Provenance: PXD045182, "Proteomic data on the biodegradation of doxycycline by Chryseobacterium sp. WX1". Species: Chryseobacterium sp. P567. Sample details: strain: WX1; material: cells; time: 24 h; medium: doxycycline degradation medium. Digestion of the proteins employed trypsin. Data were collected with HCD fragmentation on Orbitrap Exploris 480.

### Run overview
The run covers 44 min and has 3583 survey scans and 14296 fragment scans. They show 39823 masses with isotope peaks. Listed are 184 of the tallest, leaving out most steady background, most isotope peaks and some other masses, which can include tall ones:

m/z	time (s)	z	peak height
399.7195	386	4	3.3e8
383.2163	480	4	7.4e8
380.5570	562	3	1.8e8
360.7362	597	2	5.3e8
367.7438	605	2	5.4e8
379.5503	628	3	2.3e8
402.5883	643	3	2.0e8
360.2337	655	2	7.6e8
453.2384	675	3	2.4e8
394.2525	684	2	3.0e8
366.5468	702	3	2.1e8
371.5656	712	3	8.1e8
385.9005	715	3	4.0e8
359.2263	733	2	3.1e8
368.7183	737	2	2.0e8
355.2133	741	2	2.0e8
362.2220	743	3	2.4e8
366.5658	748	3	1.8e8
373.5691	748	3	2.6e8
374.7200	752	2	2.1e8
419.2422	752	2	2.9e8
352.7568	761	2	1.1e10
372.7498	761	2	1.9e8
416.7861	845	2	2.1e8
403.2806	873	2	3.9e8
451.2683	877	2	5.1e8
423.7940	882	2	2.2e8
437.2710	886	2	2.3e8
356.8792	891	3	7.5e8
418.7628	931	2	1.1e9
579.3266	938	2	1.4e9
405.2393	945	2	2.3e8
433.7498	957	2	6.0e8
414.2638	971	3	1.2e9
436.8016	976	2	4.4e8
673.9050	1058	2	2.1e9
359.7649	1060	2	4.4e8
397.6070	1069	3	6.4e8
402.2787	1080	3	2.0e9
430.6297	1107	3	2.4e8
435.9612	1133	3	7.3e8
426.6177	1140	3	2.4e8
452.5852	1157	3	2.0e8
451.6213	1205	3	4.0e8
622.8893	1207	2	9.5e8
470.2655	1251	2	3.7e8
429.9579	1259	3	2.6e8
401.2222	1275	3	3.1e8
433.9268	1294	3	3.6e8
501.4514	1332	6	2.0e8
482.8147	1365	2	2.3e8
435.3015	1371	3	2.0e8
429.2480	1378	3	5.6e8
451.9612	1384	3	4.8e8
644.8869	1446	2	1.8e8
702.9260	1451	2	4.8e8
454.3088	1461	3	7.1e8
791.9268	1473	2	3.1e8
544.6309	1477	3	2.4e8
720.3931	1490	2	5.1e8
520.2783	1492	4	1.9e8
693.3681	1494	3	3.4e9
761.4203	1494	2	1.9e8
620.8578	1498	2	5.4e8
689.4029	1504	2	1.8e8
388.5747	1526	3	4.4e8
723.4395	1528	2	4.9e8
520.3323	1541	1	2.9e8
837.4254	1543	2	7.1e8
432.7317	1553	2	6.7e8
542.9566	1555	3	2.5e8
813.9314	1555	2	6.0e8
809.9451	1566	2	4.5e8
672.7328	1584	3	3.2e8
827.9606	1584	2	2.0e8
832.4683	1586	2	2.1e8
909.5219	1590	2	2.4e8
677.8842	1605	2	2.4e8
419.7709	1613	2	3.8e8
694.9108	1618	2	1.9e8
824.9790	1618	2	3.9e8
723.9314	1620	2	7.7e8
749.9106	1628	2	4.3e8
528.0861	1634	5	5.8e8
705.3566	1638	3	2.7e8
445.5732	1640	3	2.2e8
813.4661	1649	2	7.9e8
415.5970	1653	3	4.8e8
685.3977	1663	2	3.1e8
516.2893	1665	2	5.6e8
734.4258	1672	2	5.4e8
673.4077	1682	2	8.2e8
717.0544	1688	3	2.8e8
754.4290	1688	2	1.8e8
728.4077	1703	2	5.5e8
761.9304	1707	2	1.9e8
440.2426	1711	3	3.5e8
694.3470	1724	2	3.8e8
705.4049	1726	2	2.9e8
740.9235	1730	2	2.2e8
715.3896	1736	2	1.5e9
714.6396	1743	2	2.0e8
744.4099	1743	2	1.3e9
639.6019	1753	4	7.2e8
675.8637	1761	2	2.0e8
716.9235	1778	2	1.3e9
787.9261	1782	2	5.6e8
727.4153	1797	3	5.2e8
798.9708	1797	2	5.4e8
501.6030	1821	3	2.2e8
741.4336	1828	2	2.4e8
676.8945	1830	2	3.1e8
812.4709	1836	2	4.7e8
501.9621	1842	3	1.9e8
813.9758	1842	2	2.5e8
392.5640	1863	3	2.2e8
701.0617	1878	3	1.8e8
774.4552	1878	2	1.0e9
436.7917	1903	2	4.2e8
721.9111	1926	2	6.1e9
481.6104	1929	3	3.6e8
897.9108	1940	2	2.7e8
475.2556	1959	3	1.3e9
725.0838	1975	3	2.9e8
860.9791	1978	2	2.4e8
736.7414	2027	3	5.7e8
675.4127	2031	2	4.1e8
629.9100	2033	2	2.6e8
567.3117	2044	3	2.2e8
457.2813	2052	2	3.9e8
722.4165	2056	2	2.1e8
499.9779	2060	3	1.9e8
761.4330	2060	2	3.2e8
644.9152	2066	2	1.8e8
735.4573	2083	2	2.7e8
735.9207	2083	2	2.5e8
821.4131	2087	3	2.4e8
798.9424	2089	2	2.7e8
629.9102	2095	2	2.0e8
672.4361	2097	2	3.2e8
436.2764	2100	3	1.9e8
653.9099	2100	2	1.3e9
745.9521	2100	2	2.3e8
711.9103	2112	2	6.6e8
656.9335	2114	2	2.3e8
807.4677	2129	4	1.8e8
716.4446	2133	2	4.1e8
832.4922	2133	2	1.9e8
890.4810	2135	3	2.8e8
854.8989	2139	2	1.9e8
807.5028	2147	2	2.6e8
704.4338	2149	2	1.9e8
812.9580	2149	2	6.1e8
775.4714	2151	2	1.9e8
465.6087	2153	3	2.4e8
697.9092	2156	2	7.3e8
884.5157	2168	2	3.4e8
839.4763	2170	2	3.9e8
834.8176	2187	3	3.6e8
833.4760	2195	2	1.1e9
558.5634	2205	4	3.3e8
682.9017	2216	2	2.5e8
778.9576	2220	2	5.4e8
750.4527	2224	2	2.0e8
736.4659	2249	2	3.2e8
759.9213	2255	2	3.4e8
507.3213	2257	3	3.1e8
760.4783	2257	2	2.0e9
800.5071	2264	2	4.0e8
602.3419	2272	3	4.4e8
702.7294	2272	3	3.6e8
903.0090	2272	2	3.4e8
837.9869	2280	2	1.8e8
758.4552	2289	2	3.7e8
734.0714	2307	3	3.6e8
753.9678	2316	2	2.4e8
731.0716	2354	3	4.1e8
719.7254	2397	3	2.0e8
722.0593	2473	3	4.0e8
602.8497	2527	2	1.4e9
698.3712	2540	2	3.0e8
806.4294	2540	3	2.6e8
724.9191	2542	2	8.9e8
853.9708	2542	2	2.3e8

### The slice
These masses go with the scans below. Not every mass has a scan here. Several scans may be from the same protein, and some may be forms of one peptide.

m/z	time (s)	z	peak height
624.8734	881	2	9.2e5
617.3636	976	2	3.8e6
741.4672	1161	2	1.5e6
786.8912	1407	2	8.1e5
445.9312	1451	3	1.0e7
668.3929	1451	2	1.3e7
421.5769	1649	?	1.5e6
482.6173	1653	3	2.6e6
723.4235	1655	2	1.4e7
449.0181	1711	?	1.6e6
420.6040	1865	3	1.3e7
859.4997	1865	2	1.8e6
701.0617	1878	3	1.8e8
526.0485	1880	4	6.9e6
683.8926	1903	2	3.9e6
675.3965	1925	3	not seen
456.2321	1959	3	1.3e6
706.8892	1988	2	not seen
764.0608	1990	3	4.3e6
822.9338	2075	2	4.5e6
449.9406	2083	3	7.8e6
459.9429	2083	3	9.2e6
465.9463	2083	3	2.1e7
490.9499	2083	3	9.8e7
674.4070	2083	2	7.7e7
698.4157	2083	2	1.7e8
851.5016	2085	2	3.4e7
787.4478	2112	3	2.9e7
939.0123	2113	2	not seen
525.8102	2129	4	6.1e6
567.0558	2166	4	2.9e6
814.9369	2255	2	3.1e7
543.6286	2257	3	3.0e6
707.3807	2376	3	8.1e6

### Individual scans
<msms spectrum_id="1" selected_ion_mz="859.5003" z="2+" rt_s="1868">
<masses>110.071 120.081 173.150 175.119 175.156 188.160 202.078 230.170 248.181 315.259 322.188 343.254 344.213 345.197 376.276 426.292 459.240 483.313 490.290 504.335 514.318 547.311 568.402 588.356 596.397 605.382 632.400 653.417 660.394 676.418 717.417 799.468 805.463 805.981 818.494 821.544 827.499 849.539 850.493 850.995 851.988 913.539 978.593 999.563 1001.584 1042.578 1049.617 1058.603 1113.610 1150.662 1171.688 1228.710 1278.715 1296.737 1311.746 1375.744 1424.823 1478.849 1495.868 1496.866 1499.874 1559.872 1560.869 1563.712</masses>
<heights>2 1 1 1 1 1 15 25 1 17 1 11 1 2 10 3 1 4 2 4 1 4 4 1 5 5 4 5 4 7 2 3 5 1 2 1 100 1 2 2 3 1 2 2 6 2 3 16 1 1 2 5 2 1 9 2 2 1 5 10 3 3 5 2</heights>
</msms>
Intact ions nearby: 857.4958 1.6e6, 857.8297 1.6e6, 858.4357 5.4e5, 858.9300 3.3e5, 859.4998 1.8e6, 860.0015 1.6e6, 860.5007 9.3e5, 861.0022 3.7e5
Annotated peaks:
376.276 → y1 +K(tmt)
504.335 → y2 +Q
605.382 → y3 +T
676.418 → y4 +A
805.463 → y5 +E
1001.584 → y7 +PV
1058.603 → y8 +G
1171.688 → y9 +I
1228.710 → y10 +G
1375.744 → y11 +M(ox)
343.254 → b1 +(tmt)-I
490.290 → b2 +M(ox)
547.311 → b3 +G
660.394 → b4 +I
717.417 → b5 +G
913.539 → b7 +PV
1042.578 → b8 +E
1113.610 → b9 +A
588.356 → y3-NH3
1311.746 → y11-CH4SO
426.292 → b2-CH4SO
483.313 → b3-CH4SO
596.397 → b4-CH4SO
653.417 → b5-CH4SO
849.539 → b7-CH4SO
1049.617 → b9-CH4SO
1150.662 → b10-CH4SO
315.259 → a1
632.400 → a4
827.499 → precursor-CH4SO^2+
850.493 → precursor-H2O^2+
230.170 → cleaved tag
850.995 → precursor-H2O^2+ M+1
Ranked matches:
  (tmt)-IM(ox)GIGPVEATQK(tmt), probability 99%

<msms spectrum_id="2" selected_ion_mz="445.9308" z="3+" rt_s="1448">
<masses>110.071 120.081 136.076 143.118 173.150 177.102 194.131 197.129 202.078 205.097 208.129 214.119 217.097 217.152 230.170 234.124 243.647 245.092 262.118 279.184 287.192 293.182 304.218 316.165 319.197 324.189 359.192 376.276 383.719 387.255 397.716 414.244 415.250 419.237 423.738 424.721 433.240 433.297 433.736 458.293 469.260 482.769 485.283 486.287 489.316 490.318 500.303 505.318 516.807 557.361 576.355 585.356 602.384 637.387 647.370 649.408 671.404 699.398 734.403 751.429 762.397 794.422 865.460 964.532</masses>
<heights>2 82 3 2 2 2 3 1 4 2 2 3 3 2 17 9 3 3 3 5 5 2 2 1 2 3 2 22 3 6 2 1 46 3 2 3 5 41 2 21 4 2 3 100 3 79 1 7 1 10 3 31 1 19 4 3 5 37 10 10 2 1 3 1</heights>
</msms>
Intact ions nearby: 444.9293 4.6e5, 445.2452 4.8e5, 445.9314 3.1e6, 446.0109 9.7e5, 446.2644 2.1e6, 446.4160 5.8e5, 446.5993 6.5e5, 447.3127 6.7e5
Annotated peaks:
376.276 → y1 +K(tmt)
433.297 → y2 +G
217.152 → y2^2+
490.318 → y3 +G
637.387 → y4 +F
319.197 → y4^2+
751.429 → y5 +N
287.192 → b1 +(tmt)-G
415.250 → b2 +Q
486.287 → b3 +A
585.356 → b4 +V
699.398 → b5 +N
734.403 → y5-NH3
469.260 → b3-NH3
387.255 → a2
458.293 → a3
557.361 → a4
671.404 → a5
177.102 → internal FG-CO
205.097 → internal FG
214.119 → internal VN
234.124 → internal NF-CO
262.118 → internal NF
120.081 → immonium F
230.170 → cleaved tag
Ranked matches:
  (tmt)-GQAVNFGGK(tmt), probability 99%

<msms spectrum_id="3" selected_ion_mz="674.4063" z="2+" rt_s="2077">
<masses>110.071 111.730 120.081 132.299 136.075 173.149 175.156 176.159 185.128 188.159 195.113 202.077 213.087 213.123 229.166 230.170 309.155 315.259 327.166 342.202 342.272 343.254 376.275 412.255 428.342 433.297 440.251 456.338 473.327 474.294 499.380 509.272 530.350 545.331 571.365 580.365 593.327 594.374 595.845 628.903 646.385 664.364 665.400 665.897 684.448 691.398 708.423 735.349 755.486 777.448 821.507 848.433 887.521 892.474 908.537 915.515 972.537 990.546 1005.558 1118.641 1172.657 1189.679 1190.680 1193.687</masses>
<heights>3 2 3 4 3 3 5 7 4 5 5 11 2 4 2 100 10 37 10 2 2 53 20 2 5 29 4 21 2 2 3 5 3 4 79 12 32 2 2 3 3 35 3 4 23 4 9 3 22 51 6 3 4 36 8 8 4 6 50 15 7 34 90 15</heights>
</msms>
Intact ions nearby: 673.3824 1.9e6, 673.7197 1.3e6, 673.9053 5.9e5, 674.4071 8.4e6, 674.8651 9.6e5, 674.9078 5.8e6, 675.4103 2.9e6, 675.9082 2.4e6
Annotated peaks:
376.275 → y1 +K(tmt)
433.297 → y2 +G
593.327 → y3 +C(cam)
664.364 → y4 +A
777.448 → y5 +L
892.474 → y6 +D
1005.558 → y7 +I
343.254 → b1 +(tmt)-I
456.338 → b2 +I
571.365 → b3 +D
684.448 → b4 +L
755.486 → b5 +A
915.515 → b6 +C(cam)
972.537 → b7 +G
315.259 → a1
428.342 → a2
887.521 → a6
665.400 → precursor-H2O^2+
665.897 → precursor-NH3^2+
185.128 → internal LA
342.202 → internal IDL
230.170 → cleaved tag
Ranked matches:
  (tmt)-IIDLAC(cam)GK(tmt), probability 98%

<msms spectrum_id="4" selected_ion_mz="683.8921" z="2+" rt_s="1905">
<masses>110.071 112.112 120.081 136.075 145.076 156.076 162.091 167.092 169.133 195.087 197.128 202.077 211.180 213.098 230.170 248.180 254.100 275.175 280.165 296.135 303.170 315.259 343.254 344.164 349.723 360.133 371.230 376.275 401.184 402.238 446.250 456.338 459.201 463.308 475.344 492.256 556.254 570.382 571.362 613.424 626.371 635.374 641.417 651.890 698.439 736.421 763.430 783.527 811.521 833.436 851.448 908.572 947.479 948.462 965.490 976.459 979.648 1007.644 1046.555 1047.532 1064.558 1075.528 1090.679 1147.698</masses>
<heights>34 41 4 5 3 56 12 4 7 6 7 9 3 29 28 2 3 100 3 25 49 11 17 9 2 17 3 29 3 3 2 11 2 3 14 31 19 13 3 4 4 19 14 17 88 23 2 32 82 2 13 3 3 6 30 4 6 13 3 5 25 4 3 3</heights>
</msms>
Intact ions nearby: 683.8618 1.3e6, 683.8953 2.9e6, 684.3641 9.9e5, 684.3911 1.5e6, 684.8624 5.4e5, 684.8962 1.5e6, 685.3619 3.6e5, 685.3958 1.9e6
Annotated peaks:
156.076 → y1 +H
213.098 → y2 +G
360.133 → y3 +M(ox)
459.201 → y4 +V
556.254 → y5 +P
343.254 → b1 +(tmt)-I
456.338 → b2 +I
570.382 → b3 +N
641.417 → b4 +A
698.439 → b5 +G
811.521 → b6 +I
908.572 → b7 +P
1007.644 → b8 +V
195.087 → y2-H2O
296.135 → y3-CH4SO
492.256 → y5-CH4SO
1090.679 → b9-CH4SO
1147.698 → b10-CH4SO
315.259 → a1
613.424 → a4
783.527 → a6
979.648 → a8
651.890 → precursor-CH4SO^2+
344.164 → internal PVM(ox)
401.184 → internal PVM(ox)G
110.071 → immonium H
230.170 → cleaved tag
Ranked matches:
  (tmt)-IINAGIPVM(ox)GH, probability 99%

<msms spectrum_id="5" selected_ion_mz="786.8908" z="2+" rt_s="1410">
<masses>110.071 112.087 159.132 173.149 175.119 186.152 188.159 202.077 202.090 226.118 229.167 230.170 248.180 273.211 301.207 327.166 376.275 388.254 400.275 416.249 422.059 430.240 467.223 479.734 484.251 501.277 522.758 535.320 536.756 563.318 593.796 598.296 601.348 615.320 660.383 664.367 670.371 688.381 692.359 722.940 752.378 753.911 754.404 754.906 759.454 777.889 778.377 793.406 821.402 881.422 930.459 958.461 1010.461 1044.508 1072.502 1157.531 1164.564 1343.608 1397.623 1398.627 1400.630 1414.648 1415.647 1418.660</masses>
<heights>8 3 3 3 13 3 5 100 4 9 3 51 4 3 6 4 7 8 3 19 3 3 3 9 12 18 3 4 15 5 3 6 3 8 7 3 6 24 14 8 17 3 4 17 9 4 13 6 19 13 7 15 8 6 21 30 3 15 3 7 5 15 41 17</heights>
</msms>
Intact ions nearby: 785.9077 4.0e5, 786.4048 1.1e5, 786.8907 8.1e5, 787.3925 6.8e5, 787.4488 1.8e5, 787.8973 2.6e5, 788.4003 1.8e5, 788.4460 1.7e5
Annotated peaks:
175.119 → y1 +R
501.277 → y4 +PQT
615.320 → y5 +N
752.378 → y6 +H
881.422 → y7 +E
1010.461 → y8 +E
1157.531 → y9 +F
416.249 → b1 +(tmt)-W
563.318 → b2 +F
692.359 → b3 +E
821.402 → b4 +E
958.461 → b5 +H
479.734 → b5^2+
1072.502 → b6 +N
536.756 → b6^2+
484.251 → y4-NH3
598.296 → y5-NH3
388.254 → a1
535.320 → a2
664.367 → a3
793.406 → a4
930.459 → a5
1044.508 → a6
777.889 → precursor-H2O^2+
778.377 → precursor-NH3^2+
327.166 → internal PQT
110.071 → immonium H
112.087 → immonium R-NH3
230.170 → cleaved tag
Ranked matches:
  (tmt)-WFEEHNPQTR, probability 99%

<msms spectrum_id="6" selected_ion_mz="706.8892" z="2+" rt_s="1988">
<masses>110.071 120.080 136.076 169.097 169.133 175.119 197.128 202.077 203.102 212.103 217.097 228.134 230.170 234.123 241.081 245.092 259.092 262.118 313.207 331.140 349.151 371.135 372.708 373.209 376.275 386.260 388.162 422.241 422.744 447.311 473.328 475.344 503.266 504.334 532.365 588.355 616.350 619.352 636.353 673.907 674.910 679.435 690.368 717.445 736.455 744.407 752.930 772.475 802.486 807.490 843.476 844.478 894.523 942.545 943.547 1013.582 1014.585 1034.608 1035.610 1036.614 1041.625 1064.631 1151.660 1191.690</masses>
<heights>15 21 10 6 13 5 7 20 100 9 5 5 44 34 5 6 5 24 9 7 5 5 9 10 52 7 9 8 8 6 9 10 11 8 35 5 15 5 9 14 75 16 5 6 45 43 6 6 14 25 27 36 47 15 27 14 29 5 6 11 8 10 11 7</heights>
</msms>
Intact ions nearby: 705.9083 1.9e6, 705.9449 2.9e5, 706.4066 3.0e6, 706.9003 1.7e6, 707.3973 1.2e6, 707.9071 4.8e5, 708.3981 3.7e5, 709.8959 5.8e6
Annotated peaks:
376.275 → y1 +K(tmt)
475.344 → y2 +V
532.365 → y3 +G
679.435 → y4 +F
736.455 → y5 +G
807.490 → y6 +A
894.523 → y7 +S
1064.631 → y9 +GL
1151.660 → y10 +S
262.118 → b2 +NF
349.151 → b3 +S
245.092 → b2-NH3
331.140 → b3-H2O
388.162 → b4-H2O
234.123 → a2
120.080 → immonium F
230.170 → cleaved tag
Ranked matches:
  NFSGLSAGFGVK(tmt), probability 99%

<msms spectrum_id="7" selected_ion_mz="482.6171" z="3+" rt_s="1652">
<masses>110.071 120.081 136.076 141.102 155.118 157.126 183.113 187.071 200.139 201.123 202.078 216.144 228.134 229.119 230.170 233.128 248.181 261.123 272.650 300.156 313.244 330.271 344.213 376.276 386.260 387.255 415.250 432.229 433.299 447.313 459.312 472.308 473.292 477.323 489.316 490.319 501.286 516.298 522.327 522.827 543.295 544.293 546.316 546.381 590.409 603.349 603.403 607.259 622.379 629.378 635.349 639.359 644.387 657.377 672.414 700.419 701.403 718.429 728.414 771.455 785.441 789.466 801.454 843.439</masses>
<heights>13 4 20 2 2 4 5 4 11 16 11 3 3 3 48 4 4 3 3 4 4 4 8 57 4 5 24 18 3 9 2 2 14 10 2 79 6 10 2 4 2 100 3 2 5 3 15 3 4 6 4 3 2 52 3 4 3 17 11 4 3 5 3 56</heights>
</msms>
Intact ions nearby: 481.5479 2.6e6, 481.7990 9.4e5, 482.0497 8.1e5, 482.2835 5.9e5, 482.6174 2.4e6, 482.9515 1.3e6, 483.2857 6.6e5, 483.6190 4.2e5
Annotated peaks:
376.276 → y1 +K(tmt)
490.319 → y2 +N
603.403 → y3 +L
718.429 → y4 +D
789.466 → y5 +A
516.298 → y7^2+ +EL
344.213 → b1 +(tmt)-N
415.250 → b2 +A
544.293 → b3 +E
657.377 → b4 +L
728.414 → b5 +A
843.439 → b6 +D
472.308 → y2-H2O
473.292 → y2-NH3
700.419 → y4-H2O
701.403 → y4-NH3
771.455 → y5-H2O
639.359 → b4-H2O
387.255 → a2
629.378 → a4
187.071 → internal AD
200.139 → internal LN-CO
201.123 → internal DL-CO
228.134 → internal LN
229.119 → internal DL
300.156 → internal LAD
230.170 → cleaved tag
Ranked matches:
  (tmt)-NAELADLNK(tmt), probability 99%

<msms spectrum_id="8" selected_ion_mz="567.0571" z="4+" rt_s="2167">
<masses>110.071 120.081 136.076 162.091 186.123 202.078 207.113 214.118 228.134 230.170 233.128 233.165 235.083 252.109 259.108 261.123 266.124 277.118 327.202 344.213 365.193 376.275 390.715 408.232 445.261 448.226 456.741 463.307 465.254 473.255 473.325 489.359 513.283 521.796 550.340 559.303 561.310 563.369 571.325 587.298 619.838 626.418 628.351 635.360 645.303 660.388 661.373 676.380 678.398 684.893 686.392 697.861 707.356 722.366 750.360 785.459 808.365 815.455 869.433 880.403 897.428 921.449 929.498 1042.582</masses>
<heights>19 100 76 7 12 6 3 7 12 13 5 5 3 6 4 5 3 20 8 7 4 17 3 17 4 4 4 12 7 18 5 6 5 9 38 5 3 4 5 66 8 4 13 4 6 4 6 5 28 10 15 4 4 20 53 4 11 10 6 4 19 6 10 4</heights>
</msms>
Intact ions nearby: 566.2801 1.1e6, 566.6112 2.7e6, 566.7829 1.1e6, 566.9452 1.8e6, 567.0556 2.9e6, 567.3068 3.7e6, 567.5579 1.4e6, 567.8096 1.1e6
Annotated peaks:
376.275 → y1 +K(tmt)
463.307 → y2 +S
550.340 → y3 +S
678.398 → y4 +Q
815.455 → y5 +H
408.232 → y5^2+
929.498 → y6 +N
465.254 → y6^2+
1042.582 → y7 +L
521.796 → y7^2+
571.325 → y8^2+ +V
628.351 → y9^2+ +N
684.893 → y10^2+ +L
344.213 → b1 +(tmt)-N
473.255 → b2 +E
587.298 → b3 +N
750.360 → b4 +Y
897.428 → b5 +F
660.388 → y4-H2O
661.373 → y4-NH3
456.741 → y6-NH3^2+
513.283 → y7-NH3^2+
619.838 → y9-NH3^2+
676.380 → y10-NH3^2+
880.403 → b5-NH3
445.261 → a2
559.303 → a3
722.366 → a4
869.433 → a5
186.123 → internal NV-CO
214.118 → internal NV
228.134 → internal LN
252.109 → internal NH
266.124 → internal HQ
327.202 → internal LNV
365.193 → internal LNH
110.071 → immonium H
120.081 → immonium F
136.076 → immonium Y
230.170 → cleaved tag
Ranked matches:
  (tmt)-NENYFLNVLNHQSSK(tmt), probability 99%

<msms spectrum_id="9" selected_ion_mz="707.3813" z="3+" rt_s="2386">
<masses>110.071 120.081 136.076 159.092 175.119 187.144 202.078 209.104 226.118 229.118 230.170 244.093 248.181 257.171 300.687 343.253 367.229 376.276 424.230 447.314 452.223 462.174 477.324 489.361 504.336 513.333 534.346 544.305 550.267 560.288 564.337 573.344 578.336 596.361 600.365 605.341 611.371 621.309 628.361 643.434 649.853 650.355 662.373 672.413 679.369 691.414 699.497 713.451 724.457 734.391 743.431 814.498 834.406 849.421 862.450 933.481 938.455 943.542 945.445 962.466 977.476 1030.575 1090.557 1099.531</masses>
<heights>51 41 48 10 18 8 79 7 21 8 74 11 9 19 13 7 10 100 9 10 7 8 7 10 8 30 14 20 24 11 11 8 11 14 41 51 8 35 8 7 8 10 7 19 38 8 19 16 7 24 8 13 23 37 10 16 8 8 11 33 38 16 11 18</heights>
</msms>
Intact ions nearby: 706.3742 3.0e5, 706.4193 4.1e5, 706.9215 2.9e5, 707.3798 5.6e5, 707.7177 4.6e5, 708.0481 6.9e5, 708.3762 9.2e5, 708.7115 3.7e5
Annotated peaks:
376.276 → y1 +K(tmt)
513.333 → y2 +H
257.171 → y2^2+
600.365 → y3 +S
300.687 → y3^2+
713.451 → y4 +L
814.498 → y5 +T
943.542 → y6 +E
1030.575 → y7 +S
621.309 → b3 +(tmt)-DFE
734.391 → b4 +L
849.421 → b5 +D
977.476 → b6 +Q
1090.557 → b7 +L
110.071 → immonium H
120.081 → immonium F
230.170 → cleaved tag
Ranked matches:
  (tmt)-DFELDQLSETLSHK(tmt), probability 99%

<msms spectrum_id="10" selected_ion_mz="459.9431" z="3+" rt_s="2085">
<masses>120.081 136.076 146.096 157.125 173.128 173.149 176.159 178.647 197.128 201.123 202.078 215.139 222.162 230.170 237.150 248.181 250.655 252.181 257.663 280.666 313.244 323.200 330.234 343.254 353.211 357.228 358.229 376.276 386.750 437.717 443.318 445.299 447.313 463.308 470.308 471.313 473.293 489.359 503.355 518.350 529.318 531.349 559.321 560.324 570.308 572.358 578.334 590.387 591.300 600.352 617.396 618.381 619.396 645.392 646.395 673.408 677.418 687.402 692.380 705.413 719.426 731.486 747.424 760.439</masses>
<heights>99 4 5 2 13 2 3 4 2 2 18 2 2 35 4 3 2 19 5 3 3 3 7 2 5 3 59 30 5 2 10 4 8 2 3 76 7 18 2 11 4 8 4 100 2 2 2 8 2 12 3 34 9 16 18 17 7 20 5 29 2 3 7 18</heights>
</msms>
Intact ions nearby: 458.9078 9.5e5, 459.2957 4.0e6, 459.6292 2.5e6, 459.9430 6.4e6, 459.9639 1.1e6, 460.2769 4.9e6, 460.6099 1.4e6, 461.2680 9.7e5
Annotated peaks: nothing assigned
Ranked matches: none found

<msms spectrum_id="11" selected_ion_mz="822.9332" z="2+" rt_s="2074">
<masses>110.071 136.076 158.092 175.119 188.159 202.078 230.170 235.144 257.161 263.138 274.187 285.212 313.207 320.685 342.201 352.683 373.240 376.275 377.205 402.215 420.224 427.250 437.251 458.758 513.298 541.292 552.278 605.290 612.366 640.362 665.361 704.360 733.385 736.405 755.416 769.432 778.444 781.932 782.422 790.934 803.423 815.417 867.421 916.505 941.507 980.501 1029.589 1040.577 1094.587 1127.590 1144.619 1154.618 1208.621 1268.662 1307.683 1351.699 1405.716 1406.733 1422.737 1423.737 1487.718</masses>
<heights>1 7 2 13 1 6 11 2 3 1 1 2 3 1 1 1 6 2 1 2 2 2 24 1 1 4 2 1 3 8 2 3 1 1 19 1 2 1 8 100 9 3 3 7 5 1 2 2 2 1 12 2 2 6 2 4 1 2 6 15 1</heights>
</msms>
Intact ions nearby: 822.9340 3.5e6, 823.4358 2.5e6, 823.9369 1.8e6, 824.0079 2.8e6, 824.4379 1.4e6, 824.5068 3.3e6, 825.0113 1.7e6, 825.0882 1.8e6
Annotated peaks:
175.119 → y1 +R
274.187 → y2 +V
437.251 → y3 +Y
552.278 → y4 +D
665.361 → y5 +I
778.444 → y6 +I
941.507 → y7 +Y
1040.577 → y8 +V
1154.618 → y9 +N
1268.662 → y10 +N
377.205 → b1 +(tmt)-M(ox)
605.290 → b3 +NN
704.360 → b4 +V
867.421 → b5 +Y
980.501 → b6 +I
1208.621 → b8 +ID
158.092 → y1-NH3
257.161 → y2-NH3
420.224 → y3-NH3
427.250 → b2-CH4SO
541.292 → b3-CH4SO
640.362 → b4-CH4SO
803.423 → b5-CH4SO
916.505 → b6-CH4SO
1029.589 → b7-CH4SO
1144.619 → b8-CH4SO
1307.683 → b9-CH4SO
790.934 → precursor-CH4SO^2+
342.201 → internal IID
136.076 → immonium Y
230.170 → cleaved tag
Ranked matches:
  (tmt)-M(ox)NNVYIIDYVR, probability 99%

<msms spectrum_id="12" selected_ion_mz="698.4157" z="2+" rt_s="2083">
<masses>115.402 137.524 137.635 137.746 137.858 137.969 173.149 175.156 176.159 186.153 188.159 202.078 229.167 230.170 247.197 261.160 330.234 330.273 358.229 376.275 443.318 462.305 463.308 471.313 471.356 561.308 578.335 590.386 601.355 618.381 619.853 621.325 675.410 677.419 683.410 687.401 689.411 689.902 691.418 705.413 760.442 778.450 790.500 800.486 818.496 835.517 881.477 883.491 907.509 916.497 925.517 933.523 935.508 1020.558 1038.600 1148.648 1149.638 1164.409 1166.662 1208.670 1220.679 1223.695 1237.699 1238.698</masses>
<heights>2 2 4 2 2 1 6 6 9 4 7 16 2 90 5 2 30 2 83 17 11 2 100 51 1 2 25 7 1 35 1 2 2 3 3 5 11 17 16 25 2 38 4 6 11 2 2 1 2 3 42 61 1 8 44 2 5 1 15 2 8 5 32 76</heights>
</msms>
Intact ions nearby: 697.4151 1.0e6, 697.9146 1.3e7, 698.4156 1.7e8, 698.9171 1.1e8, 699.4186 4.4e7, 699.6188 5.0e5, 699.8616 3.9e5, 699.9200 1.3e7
Annotated peaks:
376.275 → y1 +K(tmt)
463.308 → y2 +S
578.335 → y3 +D
691.418 → y4 +L
778.450 → y5 +S
925.517 → y6 +F
1038.600 → y7 +L
358.229 → b1 +(tmt)-Q
471.313 → b2 +L
618.381 → b3 +F
705.413 → b4 +S
818.496 → b5 +L
933.523 → b6 +D
1020.558 → b7 +S
561.308 → y3-NH3
760.442 → y5-H2O
907.509 → y6-H2O
601.355 → b3-NH3
687.401 → b4-H2O
800.486 → b5-H2O
916.497 → b6-NH3
330.234 → a1
443.318 → a2
590.386 → a3
677.419 → a4
790.500 → a5
689.411 → precursor-H2O^2+
689.902 → precursor-NH3^2+
261.160 → internal LF
230.170 → cleaved tag
Ranked matches:
  (tmt)-QLFSLDSK(tmt), probability 98%

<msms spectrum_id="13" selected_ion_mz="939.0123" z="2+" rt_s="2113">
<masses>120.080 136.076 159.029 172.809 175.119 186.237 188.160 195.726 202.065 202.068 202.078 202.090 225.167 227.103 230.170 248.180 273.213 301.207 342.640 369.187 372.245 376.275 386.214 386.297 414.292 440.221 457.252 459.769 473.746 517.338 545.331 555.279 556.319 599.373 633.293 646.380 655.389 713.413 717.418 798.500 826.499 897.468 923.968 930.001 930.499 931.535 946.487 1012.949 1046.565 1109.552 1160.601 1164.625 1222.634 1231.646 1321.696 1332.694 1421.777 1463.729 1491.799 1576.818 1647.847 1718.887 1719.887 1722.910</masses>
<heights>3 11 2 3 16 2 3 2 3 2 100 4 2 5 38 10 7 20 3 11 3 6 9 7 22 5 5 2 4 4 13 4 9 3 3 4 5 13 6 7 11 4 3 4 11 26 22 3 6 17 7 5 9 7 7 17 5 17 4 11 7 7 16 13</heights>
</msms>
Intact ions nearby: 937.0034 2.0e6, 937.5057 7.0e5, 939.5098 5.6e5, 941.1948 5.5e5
Annotated peaks:
175.119 → y1 +R
386.214 → y3 +PN
457.252 → y4 +A
556.319 → y5 +V
655.389 → y6 +V
931.535 → y8 +YI
1046.565 → y9 +D
1160.601 → y10 +N
1231.646 → y11 +A
1332.694 → y12 +T
1463.729 → y13 +M
1576.818 → y14 +L
301.207 → b1 +(tmt)-A
414.292 → b2 +L
545.331 → b3 +M
646.380 → b4 +T
717.418 → b5 +A
946.487 → b7 +ND
1109.552 → b8 +Y
1222.634 → b9 +I
1321.696 → b10 +V
1491.799 → b12 +VA
369.187 → y3-NH3
440.221 → y4-NH3
273.213 → a1
386.297 → a2
517.338 → a3
930.001 → precursor-H2O^2+
930.499 → precursor-NH3^2+
136.076 → immonium Y
230.170 → cleaved tag
Ranked matches:
  (tmt)-ALMTANDYIVVAPNR, probability 99%

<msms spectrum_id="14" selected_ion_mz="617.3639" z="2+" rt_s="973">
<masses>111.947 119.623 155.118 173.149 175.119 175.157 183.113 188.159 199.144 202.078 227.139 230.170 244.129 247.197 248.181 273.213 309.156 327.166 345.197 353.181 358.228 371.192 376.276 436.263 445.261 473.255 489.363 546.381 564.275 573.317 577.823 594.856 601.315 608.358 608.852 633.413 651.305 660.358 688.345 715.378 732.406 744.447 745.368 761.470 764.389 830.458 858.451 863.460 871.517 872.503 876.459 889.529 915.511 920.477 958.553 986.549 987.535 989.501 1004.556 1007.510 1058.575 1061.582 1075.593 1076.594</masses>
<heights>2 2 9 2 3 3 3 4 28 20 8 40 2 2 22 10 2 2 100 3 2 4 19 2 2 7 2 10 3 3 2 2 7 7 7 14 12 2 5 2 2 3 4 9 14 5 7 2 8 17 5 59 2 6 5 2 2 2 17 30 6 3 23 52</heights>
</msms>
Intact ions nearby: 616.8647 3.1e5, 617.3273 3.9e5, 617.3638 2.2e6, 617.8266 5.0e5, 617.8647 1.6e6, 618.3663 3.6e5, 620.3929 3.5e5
Annotated peaks:
376.276 → y1 +K(tmt)
489.363 → y2 +L
546.381 → y3 +G
633.413 → y4 +S
761.470 → y5 +Q
889.529 → y6 +Q
345.197 → b1 +(tmt)-N(deam)
473.255 → b2 +Q
601.315 → b3 +Q
688.345 → b4 +S
745.368 → b5 +G
858.451 → b6 +L
744.447 → y5-NH3
871.517 → y6-H2O
872.503 → y6-NH3
436.263 → y6-H2O^2+
573.317 → a3
830.458 → a6
608.358 → precursor-H2O^2+
608.852 → precursor-NH3^2+
230.170 → cleaved tag
Ranked matches:
  (tmt)-N(deam)QQSGLK(tmt), probability 99%

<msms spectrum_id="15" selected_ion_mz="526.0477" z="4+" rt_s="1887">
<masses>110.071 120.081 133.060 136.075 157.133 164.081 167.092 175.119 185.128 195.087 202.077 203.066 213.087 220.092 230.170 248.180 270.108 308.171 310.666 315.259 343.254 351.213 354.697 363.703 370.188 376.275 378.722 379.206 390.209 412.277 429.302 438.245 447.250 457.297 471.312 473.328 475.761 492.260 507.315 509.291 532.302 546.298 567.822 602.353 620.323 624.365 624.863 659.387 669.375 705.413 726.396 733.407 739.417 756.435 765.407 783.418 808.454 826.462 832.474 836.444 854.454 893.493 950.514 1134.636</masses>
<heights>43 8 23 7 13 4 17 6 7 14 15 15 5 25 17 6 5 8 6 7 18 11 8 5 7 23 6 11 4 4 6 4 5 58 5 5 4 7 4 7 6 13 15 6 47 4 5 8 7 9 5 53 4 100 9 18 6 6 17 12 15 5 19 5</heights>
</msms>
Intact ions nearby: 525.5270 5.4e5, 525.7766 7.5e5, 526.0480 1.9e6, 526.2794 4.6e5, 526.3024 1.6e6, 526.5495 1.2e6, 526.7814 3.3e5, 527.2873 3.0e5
Annotated peaks:
175.119 → y1 +R
390.209 → y4 +SGA
546.298 → y6 +GV
659.387 → y7 +L
756.435 → y8 +P
378.722 → y8^2+
893.493 → y9 +H
447.250 → y9^2+
950.514 → y10 +G
475.761 → y10^2+
532.302 → y11^2+ +I
1134.636 → y12 +A
567.822 → y12^2+
624.365 → y13^2+ +I
343.254 → b1 +(tmt)-I
457.297 → b2 +N
669.375 → b4 +PN(deam)
726.396 → b5 +G
783.418 → b6 +G
854.454 → b7 +A
438.245 → y9-H2O^2+
765.407 → b6-H2O
836.444 → b7-H2O
315.259 → a1
429.302 → a2
826.462 → a7
157.133 → internal AI-CO
167.092 → internal GH-CO
185.128 → internal AI
195.087 → internal GH
213.087 → internal PN(deam)
270.108 → internal PN(deam)G
308.171 → internal IGH
379.206 → internal AIGH
110.071 → immonium H
230.170 → cleaved tag
624.863 → y13^2+ M+1
Ranked matches:
  (tmt)-INPN(deam)GGAIAIGHPLGVSGAR, probability 95%

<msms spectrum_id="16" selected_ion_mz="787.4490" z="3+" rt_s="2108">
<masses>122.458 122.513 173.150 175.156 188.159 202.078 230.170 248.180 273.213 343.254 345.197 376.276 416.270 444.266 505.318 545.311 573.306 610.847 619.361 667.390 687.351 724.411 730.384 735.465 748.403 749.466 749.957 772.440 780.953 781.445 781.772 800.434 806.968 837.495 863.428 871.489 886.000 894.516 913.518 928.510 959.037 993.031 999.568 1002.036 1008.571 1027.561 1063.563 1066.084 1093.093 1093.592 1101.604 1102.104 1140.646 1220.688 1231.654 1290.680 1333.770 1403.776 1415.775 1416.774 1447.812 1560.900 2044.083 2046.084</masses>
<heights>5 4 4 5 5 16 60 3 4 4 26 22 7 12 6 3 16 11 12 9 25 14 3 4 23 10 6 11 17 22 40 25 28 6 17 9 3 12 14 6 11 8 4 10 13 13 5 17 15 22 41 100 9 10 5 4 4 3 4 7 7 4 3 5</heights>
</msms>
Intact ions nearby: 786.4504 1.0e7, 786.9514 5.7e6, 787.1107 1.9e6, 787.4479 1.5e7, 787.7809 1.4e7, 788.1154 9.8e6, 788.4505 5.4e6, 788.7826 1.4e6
Annotated peaks:
376.276 → y1 +K(tmt)
505.318 → y2 +E
619.361 → y3 +N
748.403 → y4 +E
863.428 → y5 +D
1220.688 → y6 +K(tmt)
610.847 → y6^2+
1333.770 → y7 +I
667.390 → y7^2+
1447.812 → y8 +N
724.411 → y8^2+
1560.900 → y9 +L
780.953 → y9^2+
837.495 → y10^2+ +I
894.516 → y11^2+ +N
959.037 → y12^2+ +E
1008.571 → y13^2+ +V
345.197 → b1 +(tmt)-D
444.266 → b2 +V
573.306 → b3 +E
687.351 → b4 +N
800.434 → b5 +I
913.518 → b6 +L
1027.561 → b7 +N
1140.646 → b8 +I
806.968 → b10^2+ +K(tmt)D
871.489 → b11^2+ +E
928.510 → b12^2+ +N
993.031 → b13^2+ +E
772.440 → y9-NH3^2+
886.000 → y11-NH3^2+
999.568 → y13-H2O^2+
416.270 → a2
545.311 → a3
781.445 → precursor-H2O^3+
781.772 → precursor-NH3^3+
230.170 → cleaved tag
Ranked matches:
  (tmt)-DVENILNIK(tmt)DENEK(tmt), probability 85%
  (tmt)-DVENLLNIK(tmt)DENEK(tmt), probability 15%
The sequence fits with Ile and with Leu.

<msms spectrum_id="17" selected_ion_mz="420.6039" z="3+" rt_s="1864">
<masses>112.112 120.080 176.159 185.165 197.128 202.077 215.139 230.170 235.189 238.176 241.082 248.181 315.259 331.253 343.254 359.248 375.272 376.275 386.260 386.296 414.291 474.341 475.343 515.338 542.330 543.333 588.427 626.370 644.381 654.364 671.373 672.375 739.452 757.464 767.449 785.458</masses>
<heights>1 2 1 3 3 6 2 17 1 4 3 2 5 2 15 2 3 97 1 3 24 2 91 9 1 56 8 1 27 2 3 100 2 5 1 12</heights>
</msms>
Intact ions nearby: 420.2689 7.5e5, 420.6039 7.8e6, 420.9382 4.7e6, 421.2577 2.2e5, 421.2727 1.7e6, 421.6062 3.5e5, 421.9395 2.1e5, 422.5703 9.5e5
Annotated peaks:
376.275 → y1 +K(tmt)
475.343 → y2 +V
238.176 → y2^2+
588.427 → y3 +I
343.254 → b1 +(tmt)-L
414.291 → b2 +A
543.333 → b3 +E
672.375 → b4 +E
785.458 → b5 +I
359.248 → y1-NH3
654.364 → b4-H2O
767.449 → b5-H2O
315.259 → a1
386.296 → a2
515.338 → a3
644.381 → a4
757.464 → a5
230.170 → cleaved tag
Ranked matches:
  (tmt)-LAEEIVK(tmt), probability 90%

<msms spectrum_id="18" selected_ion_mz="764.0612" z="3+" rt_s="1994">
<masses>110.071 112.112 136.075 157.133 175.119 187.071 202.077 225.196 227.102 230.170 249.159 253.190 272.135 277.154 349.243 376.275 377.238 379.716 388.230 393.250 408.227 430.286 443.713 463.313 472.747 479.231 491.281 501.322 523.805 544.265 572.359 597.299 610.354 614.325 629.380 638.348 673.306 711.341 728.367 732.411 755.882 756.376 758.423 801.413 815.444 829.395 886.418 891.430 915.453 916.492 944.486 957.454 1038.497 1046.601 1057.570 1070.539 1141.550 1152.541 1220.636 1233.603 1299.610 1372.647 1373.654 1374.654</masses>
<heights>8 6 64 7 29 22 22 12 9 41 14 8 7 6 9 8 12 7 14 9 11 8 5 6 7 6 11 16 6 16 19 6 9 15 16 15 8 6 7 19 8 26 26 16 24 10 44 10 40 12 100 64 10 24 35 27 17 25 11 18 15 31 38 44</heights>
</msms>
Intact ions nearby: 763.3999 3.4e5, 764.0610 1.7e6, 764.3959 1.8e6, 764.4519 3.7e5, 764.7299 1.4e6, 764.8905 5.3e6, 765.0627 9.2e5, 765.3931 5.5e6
Annotated peaks:
175.119 → y1 +R
544.265 → y4 +HMT
673.306 → y5 +E
829.395 → y7 +GV
886.418 → y8 +G
443.713 → y8^2+
957.454 → y9 +A
479.231 → y9^2+
1070.539 → y10 +I
1233.603 → y11 +Y
430.286 → b2 +(tmt)-SI
501.322 → b3 +A
572.359 → b4 +A
629.380 → b5 +G
758.423 → b6 +E
815.444 → b7 +G
944.486 → b8 +E
1057.570 → b9 +I
1220.636 → b10 +Y
916.492 → a8
187.071 → internal GE
249.159 → internal IY-CO
277.154 → internal IY
110.071 → immonium H
136.075 → immonium Y
230.170 → cleaved tag
Ranked matches:
  (tmt)-SIAAGEGEIYIAGGVEHMTR, probability 99%

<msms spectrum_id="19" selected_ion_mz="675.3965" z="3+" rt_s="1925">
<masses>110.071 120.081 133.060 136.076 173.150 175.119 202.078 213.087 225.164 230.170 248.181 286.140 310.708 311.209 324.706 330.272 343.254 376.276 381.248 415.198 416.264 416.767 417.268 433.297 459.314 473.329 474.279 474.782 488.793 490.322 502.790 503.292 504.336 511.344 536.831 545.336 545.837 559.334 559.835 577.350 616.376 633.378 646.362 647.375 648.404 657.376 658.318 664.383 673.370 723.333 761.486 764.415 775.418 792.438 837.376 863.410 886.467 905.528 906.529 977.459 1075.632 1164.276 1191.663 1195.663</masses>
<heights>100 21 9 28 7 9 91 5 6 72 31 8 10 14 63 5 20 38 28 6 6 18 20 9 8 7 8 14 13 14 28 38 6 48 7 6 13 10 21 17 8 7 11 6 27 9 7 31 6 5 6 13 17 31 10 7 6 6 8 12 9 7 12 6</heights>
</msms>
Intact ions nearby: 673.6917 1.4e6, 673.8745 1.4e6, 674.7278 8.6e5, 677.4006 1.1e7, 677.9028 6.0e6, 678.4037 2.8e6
Annotated peaks:
376.276 → y1 +K(tmt)
490.322 → y2 +N
577.350 → y3 +S
664.383 → y4 +S
792.438 → y5 +Q
905.528 → y6 +I
1075.632 → y8 +GL
343.254 → b1 +(tmt)-L
511.344 → b3 +PA
648.404 → b4 +H
324.706 → b4^2+
761.486 → b5 +L
381.248 → b5^2+
416.767 → b6^2+ +A
474.279 → b7^2+ +D
502.790 → b8^2+ +G
559.334 → b9^2+ +L
775.418 → y5-NH3
286.140 → internal DGL
110.071 → immonium H
230.170 → cleaved tag
417.268 → b6^2+ M+1
474.782 → b7^2+ M+1
503.292 → b8^2+ M+1
559.835 → b9^2+ M+1
906.529 → y6 M+1
Ranked matches:
  (tmt)-LPAHLADGLIQSSNK(tmt) selected as M+2, probability 99%

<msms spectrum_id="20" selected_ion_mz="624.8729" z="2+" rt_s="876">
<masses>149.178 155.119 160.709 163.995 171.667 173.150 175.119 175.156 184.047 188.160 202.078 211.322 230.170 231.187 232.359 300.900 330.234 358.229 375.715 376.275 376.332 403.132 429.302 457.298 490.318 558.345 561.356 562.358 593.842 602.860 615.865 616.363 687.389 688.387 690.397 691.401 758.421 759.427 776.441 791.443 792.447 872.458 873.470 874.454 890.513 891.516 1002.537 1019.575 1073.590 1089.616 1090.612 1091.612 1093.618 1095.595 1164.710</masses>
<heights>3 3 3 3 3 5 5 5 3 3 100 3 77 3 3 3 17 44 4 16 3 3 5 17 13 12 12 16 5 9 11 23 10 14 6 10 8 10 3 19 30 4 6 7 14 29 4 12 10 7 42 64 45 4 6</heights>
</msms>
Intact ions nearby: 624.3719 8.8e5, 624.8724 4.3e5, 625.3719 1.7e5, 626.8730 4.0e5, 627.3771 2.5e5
Annotated peaks:
376.275 → y1 +K(tmt)
490.318 → y2 +N
561.356 → y3 +A
690.397 → y4 +E
791.443 → y5 +T
890.513 → y6 +V
358.229 → b1 +(tmt)-Q
457.298 → b2 +V
558.345 → b3 +T
687.389 → b4 +E
758.421 → b5 +A
330.234 → a1
429.302 → a2
230.170 → cleaved tag
562.358 → y3 M+1
688.387 → b4 M+1
691.401 → y4 M+1
759.427 → b5 M+1
792.447 → y5 M+1
891.516 → y6 M+1
Ranked matches:
  (tmt)-QVTEANK(tmt) selected as M+1, probability 99%

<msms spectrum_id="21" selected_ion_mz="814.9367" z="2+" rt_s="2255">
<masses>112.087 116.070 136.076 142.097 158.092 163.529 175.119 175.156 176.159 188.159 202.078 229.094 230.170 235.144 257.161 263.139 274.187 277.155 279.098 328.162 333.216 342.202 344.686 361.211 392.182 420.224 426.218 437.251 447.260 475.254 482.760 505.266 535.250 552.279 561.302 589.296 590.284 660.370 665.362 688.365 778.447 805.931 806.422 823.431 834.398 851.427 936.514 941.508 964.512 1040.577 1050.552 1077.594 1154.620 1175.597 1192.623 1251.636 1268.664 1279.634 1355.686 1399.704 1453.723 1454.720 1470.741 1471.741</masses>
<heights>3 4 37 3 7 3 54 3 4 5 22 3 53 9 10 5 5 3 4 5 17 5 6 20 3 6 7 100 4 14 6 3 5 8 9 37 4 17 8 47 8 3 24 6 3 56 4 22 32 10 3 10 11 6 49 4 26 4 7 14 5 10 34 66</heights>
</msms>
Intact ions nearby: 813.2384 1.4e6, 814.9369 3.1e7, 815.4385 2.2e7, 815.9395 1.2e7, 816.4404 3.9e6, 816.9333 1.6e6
Against scan 11, the neutral mass is about 15.99 Da lighter. Shared peaks include that scan's y3, y4, y5, y6, y7, y8, y9 and y10. Moved by the same mass: that scan's b1 to 361.211, b3 to 589.296, b4 to 688.365, b5 to 851.427, b6 to 964.512.
Annotated peaks:
175.119 → y1 +R
274.187 → y2 +V
437.251 → y3 +Y
552.279 → y4 +D
665.362 → y5 +I
778.447 → y6 +I
941.508 → y7 +Y
1040.577 → y8 +V
1154.620 → y9 +N
1268.664 → y10 +N
361.211 → b1 +(tmt)-M
475.254 → b2 +N
589.296 → b3 +N
688.365 → b4 +V
851.427 → b5 +Y
964.512 → b6 +I
1077.594 → b7 +I
1192.623 → b8 +D
1355.686 → b9 +Y
158.092 → y1-NH3
257.161 → y2-NH3
420.224 → y3-NH3
535.250 → y4-NH3
1251.636 → y10-NH3
834.398 → b5-NH3
1175.597 → b8-NH3
333.216 → a1
447.260 → a2
561.302 → a3
660.370 → a4
823.431 → a5
936.514 → a6
805.931 → precursor-H2O^2+
806.422 → precursor-NH3^2+
229.094 → internal NN
235.144 → internal VY-CO
263.139 → internal VY
277.155 → internal YI
279.098 → internal DY
328.162 → internal NNV
342.202 → internal IID
392.182 → internal IDY
505.266 → internal YIID
112.087 → immonium R-NH3
136.076 → immonium Y
230.170 → cleaved tag
Ranked matches:
  (tmt)-MNNVYIIDYVR, probability 99%

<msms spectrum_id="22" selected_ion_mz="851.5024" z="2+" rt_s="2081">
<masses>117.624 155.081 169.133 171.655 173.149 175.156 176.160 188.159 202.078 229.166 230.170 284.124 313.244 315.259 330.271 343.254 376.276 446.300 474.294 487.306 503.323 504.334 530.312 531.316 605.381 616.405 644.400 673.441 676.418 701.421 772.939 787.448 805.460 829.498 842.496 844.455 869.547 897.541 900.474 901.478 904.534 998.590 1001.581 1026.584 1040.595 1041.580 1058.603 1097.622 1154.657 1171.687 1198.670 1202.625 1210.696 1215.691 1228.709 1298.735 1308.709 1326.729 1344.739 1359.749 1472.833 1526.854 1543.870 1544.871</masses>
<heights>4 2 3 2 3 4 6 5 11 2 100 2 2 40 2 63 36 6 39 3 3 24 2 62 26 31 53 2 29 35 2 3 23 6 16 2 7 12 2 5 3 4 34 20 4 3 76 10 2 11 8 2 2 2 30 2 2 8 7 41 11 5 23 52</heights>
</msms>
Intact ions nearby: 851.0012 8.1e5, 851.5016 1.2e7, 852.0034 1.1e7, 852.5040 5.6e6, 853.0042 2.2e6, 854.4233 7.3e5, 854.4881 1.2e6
Against scan 1, the neutral mass is about 16.00 Da lighter. The peaks in common include scan 1's y2, y3, y4, y5, y7, y8, y9 and y10. Shifted by that mass: that scan's b2 to 474.294, b3 to 531.316, b4 to 644.400, b5 to 701.421, b7 to 897.541.
Annotated peaks:
376.276 → y1 +K(tmt)
504.334 → y2 +Q
605.381 → y3 +T
676.418 → y4 +A
805.460 → y5 +E
904.534 → y6 +V
1001.581 → y7 +P
1058.603 → y8 +G
1171.687 → y9 +I
1228.709 → y10 +G
1359.749 → y11 +M
343.254 → b1 +(tmt)-I
474.294 → b2 +M
531.316 → b3 +G
644.400 → b4 +I
701.421 → b5 +G
897.541 → b7 +PV
1026.584 → b8 +E
1097.622 → b9 +A
1198.670 → b10 +T
1326.729 → b11 +Q
487.306 → y2-NH3
787.448 → y5-H2O
1040.595 → y8-H2O
1041.580 → y8-NH3
1154.657 → y9-NH3
1210.696 → y10-H2O
1308.709 → b11-H2O
315.259 → a1
446.300 → a2
503.323 → a3
616.405 → a4
869.547 → a7
998.590 → a8
1298.735 → a11
842.496 → precursor-H2O^2+
155.081 → internal GP
230.170 → cleaved tag
Ranked matches:
  (tmt)-IMGIGPVEATQK(tmt), probability 99%

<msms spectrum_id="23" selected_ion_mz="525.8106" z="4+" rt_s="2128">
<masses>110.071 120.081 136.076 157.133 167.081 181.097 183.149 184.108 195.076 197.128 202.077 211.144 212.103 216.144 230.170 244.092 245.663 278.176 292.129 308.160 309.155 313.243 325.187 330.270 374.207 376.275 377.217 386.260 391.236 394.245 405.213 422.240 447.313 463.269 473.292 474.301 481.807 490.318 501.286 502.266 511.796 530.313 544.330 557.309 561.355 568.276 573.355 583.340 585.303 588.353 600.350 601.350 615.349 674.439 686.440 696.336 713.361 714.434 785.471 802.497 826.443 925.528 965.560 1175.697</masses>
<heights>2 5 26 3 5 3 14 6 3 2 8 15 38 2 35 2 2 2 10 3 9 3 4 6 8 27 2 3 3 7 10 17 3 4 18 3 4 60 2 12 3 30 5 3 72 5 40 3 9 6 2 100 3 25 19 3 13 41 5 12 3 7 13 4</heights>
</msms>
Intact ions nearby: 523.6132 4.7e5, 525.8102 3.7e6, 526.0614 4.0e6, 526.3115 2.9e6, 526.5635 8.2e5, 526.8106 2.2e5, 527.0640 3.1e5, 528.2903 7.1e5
Annotated peaks:
376.275 → y1 +K(tmt)
490.318 → y2 +N
245.663 → y2^2+
561.355 → y3 +A
674.439 → y4 +I
802.497 → y5 +Q
965.560 → y6 +Y
1175.697 → y8 +PL
588.353 → y8^2+
473.292 → b2 +K(tmt)D
530.313 → b3 +G
601.350 → b4 +A
714.434 → b5 +L
925.528 → b7 +PN
463.269 → b7^2+
511.796 → b8^2+ +P
544.330 → y3-NH3
785.471 → y5-NH3
583.340 → b4-H2O
330.270 → a1
573.355 → a4
686.440 → a5
183.149 → internal LP-CO
184.108 → internal PN-CO
211.144 → internal LP
212.103 → internal PN
244.092 → internal DGA
292.129 → internal YQ
309.155 → internal PNP
325.187 → internal LPN
374.207 → internal PLY
405.213 → internal LYQ
422.240 → internal LPNP
502.266 → internal PLYQ
585.303 → internal PNPLY
615.349 → internal PLYQI
713.361 → internal PNPLYQ
136.076 → immonium Y
230.170 → cleaved tag
Ranked matches:
  K(tmt)DGALPNPLYQIANK(tmt), probability 98%

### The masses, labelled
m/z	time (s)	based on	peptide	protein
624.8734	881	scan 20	(tmt)-QVTEANK(tmt) selected as M+1	S9 family peptidase (A0A411DME2)
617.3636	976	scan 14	(tmt)-N(deam)QQSGLK(tmt)	PhoH-like protein (A0A1Z3W0U7)
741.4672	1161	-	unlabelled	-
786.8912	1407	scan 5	(tmt)-WFEEHNPQTR	N-acetyltransferase family protein (A0A411DTI1)
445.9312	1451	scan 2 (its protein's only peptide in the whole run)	(tmt)-GQAVNFGGK(tmt)	DUF2911 domain-containing protein (A0A411DKR6) (rests on one peptide)
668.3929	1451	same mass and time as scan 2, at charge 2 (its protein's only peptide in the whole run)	(tmt)-GQAVNFGGK(tmt)	DUF2911 domain-containing protein (A0A411DKR6) (rests on one peptide)
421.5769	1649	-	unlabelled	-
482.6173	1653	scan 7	(tmt)-NAELADLNK(tmt)	N-acetyltransferase family protein (A0A411DTI1)
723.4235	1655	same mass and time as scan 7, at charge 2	(tmt)-NAELADLNK(tmt)	N-acetyltransferase family protein (A0A411DTI1)
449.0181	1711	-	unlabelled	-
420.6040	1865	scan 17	(tmt)-LAEEIVK(tmt)	pcaF
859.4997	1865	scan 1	(tmt)-IM(ox)GIGPVEATQK(tmt)	pcaF
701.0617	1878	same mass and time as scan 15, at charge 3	(tmt)-INPN(deam)GGAIAIGHPLGVSGAR	pcaF
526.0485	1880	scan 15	(tmt)-INPN(deam)GGAIAIGHPLGVSGAR	pcaF
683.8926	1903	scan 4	(tmt)-IINAGIPVM(ox)GH	panB
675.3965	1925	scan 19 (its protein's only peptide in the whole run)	(tmt)-LPAHLADGLIQSSNK(tmt) selected as M+2	IucA/IucC family siderophore biosynthesis protein (A0A411DMM2) (rests on one peptide)
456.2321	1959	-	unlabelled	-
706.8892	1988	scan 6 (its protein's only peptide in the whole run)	NFSGLSAGFGVK(tmt)	porQ (rests on one peptide)
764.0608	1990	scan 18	(tmt)-SIAAGEGEIYIAGGVEHMTR	pcaF
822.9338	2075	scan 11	(tmt)-M(ox)NNVYIIDYVR	pcaF
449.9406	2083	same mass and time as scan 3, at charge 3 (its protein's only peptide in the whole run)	(tmt)-IIDLAC(cam)GK(tmt)	Class I SAM-dependent methyltransferase (A0AAD0Z082) (rests on one peptide)
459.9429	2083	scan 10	unlabelled	-
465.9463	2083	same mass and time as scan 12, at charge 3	(tmt)-QLFSLDSK(tmt)	S9 family peptidase (A0A411DME2)
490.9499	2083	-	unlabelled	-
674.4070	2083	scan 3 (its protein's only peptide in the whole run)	(tmt)-IIDLAC(cam)GK(tmt)	Class I SAM-dependent methyltransferase (A0AAD0Z082) (rests on one peptide)
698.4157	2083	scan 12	(tmt)-QLFSLDSK(tmt)	S9 family peptidase (A0A411DME2)
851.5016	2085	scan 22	(tmt)-IMGIGPVEATQK(tmt)	pcaF
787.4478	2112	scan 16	(tmt)-DVENILNIK(tmt)DENEK(tmt)	PhoH-like protein (A0A1Z3W0U7)
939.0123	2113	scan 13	(tmt)-ALMTANDYIVVAPNR	S9 family peptidase (A0A411DME2)
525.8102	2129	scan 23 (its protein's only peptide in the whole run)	K(tmt)DGALPNPLYQIANK(tmt)	IucA/IucC family siderophore biosynthesis protein (A0A411DMM2) (rests on one peptide)
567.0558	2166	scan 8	(tmt)-NENYFLNVLNHQSSK(tmt)	S9 family peptidase (A0A411DME2)
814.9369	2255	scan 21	(tmt)-MNNVYIIDYVR	pcaF
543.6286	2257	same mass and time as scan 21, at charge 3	(tmt)-MNNVYIIDYVR	pcaF
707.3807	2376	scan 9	(tmt)-DFELDQLSETLSHK(tmt)	Alanine racemase (A0A411DS48)

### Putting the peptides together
- Scans 1, 11, 15, 17, 18, 21 and 22: 5 peptides of Beta-ketoadipyl-CoA thiolase (pcaF, A0AAD0YYA5, Chryseobacterium indologenes). These scans cover residues 1-11, 103-122, 201-207, 294-305 and 346-365 of its 401 residues.
- Scans 5 and 7: 2 peptides of N-acetyltransferase family protein (EU348_21535, A0A411DTI1, Chryseobacterium indologenes). These scans cover residues 8-16 and 45-54 of its 167 residues.
- Scans 8, 12, 13 and 20: 4 peptides of S9 family peptidase (EU348_10170, A0A411DME2, Chryseobacterium indologenes). These scans cover residues 61-75, 335-342, 392-398 and 463-477 of its 664 residues.
- Scans 14 and 16: 2 peptides of PhoH-like protein (EG352_04370, A0A1Z3W0U7, Chryseobacterium indologenes). These scans cover residues 76-89 and 268-274 of its 320 residues.
- Scans 19 and 23: 2 peptides of IucA/IucC family siderophore biosynthesis protein (EU348_10535, A0A411DMM2, Chryseobacterium indologenes). These scans cover residues 477-491 and 583-597 of its 603 residues.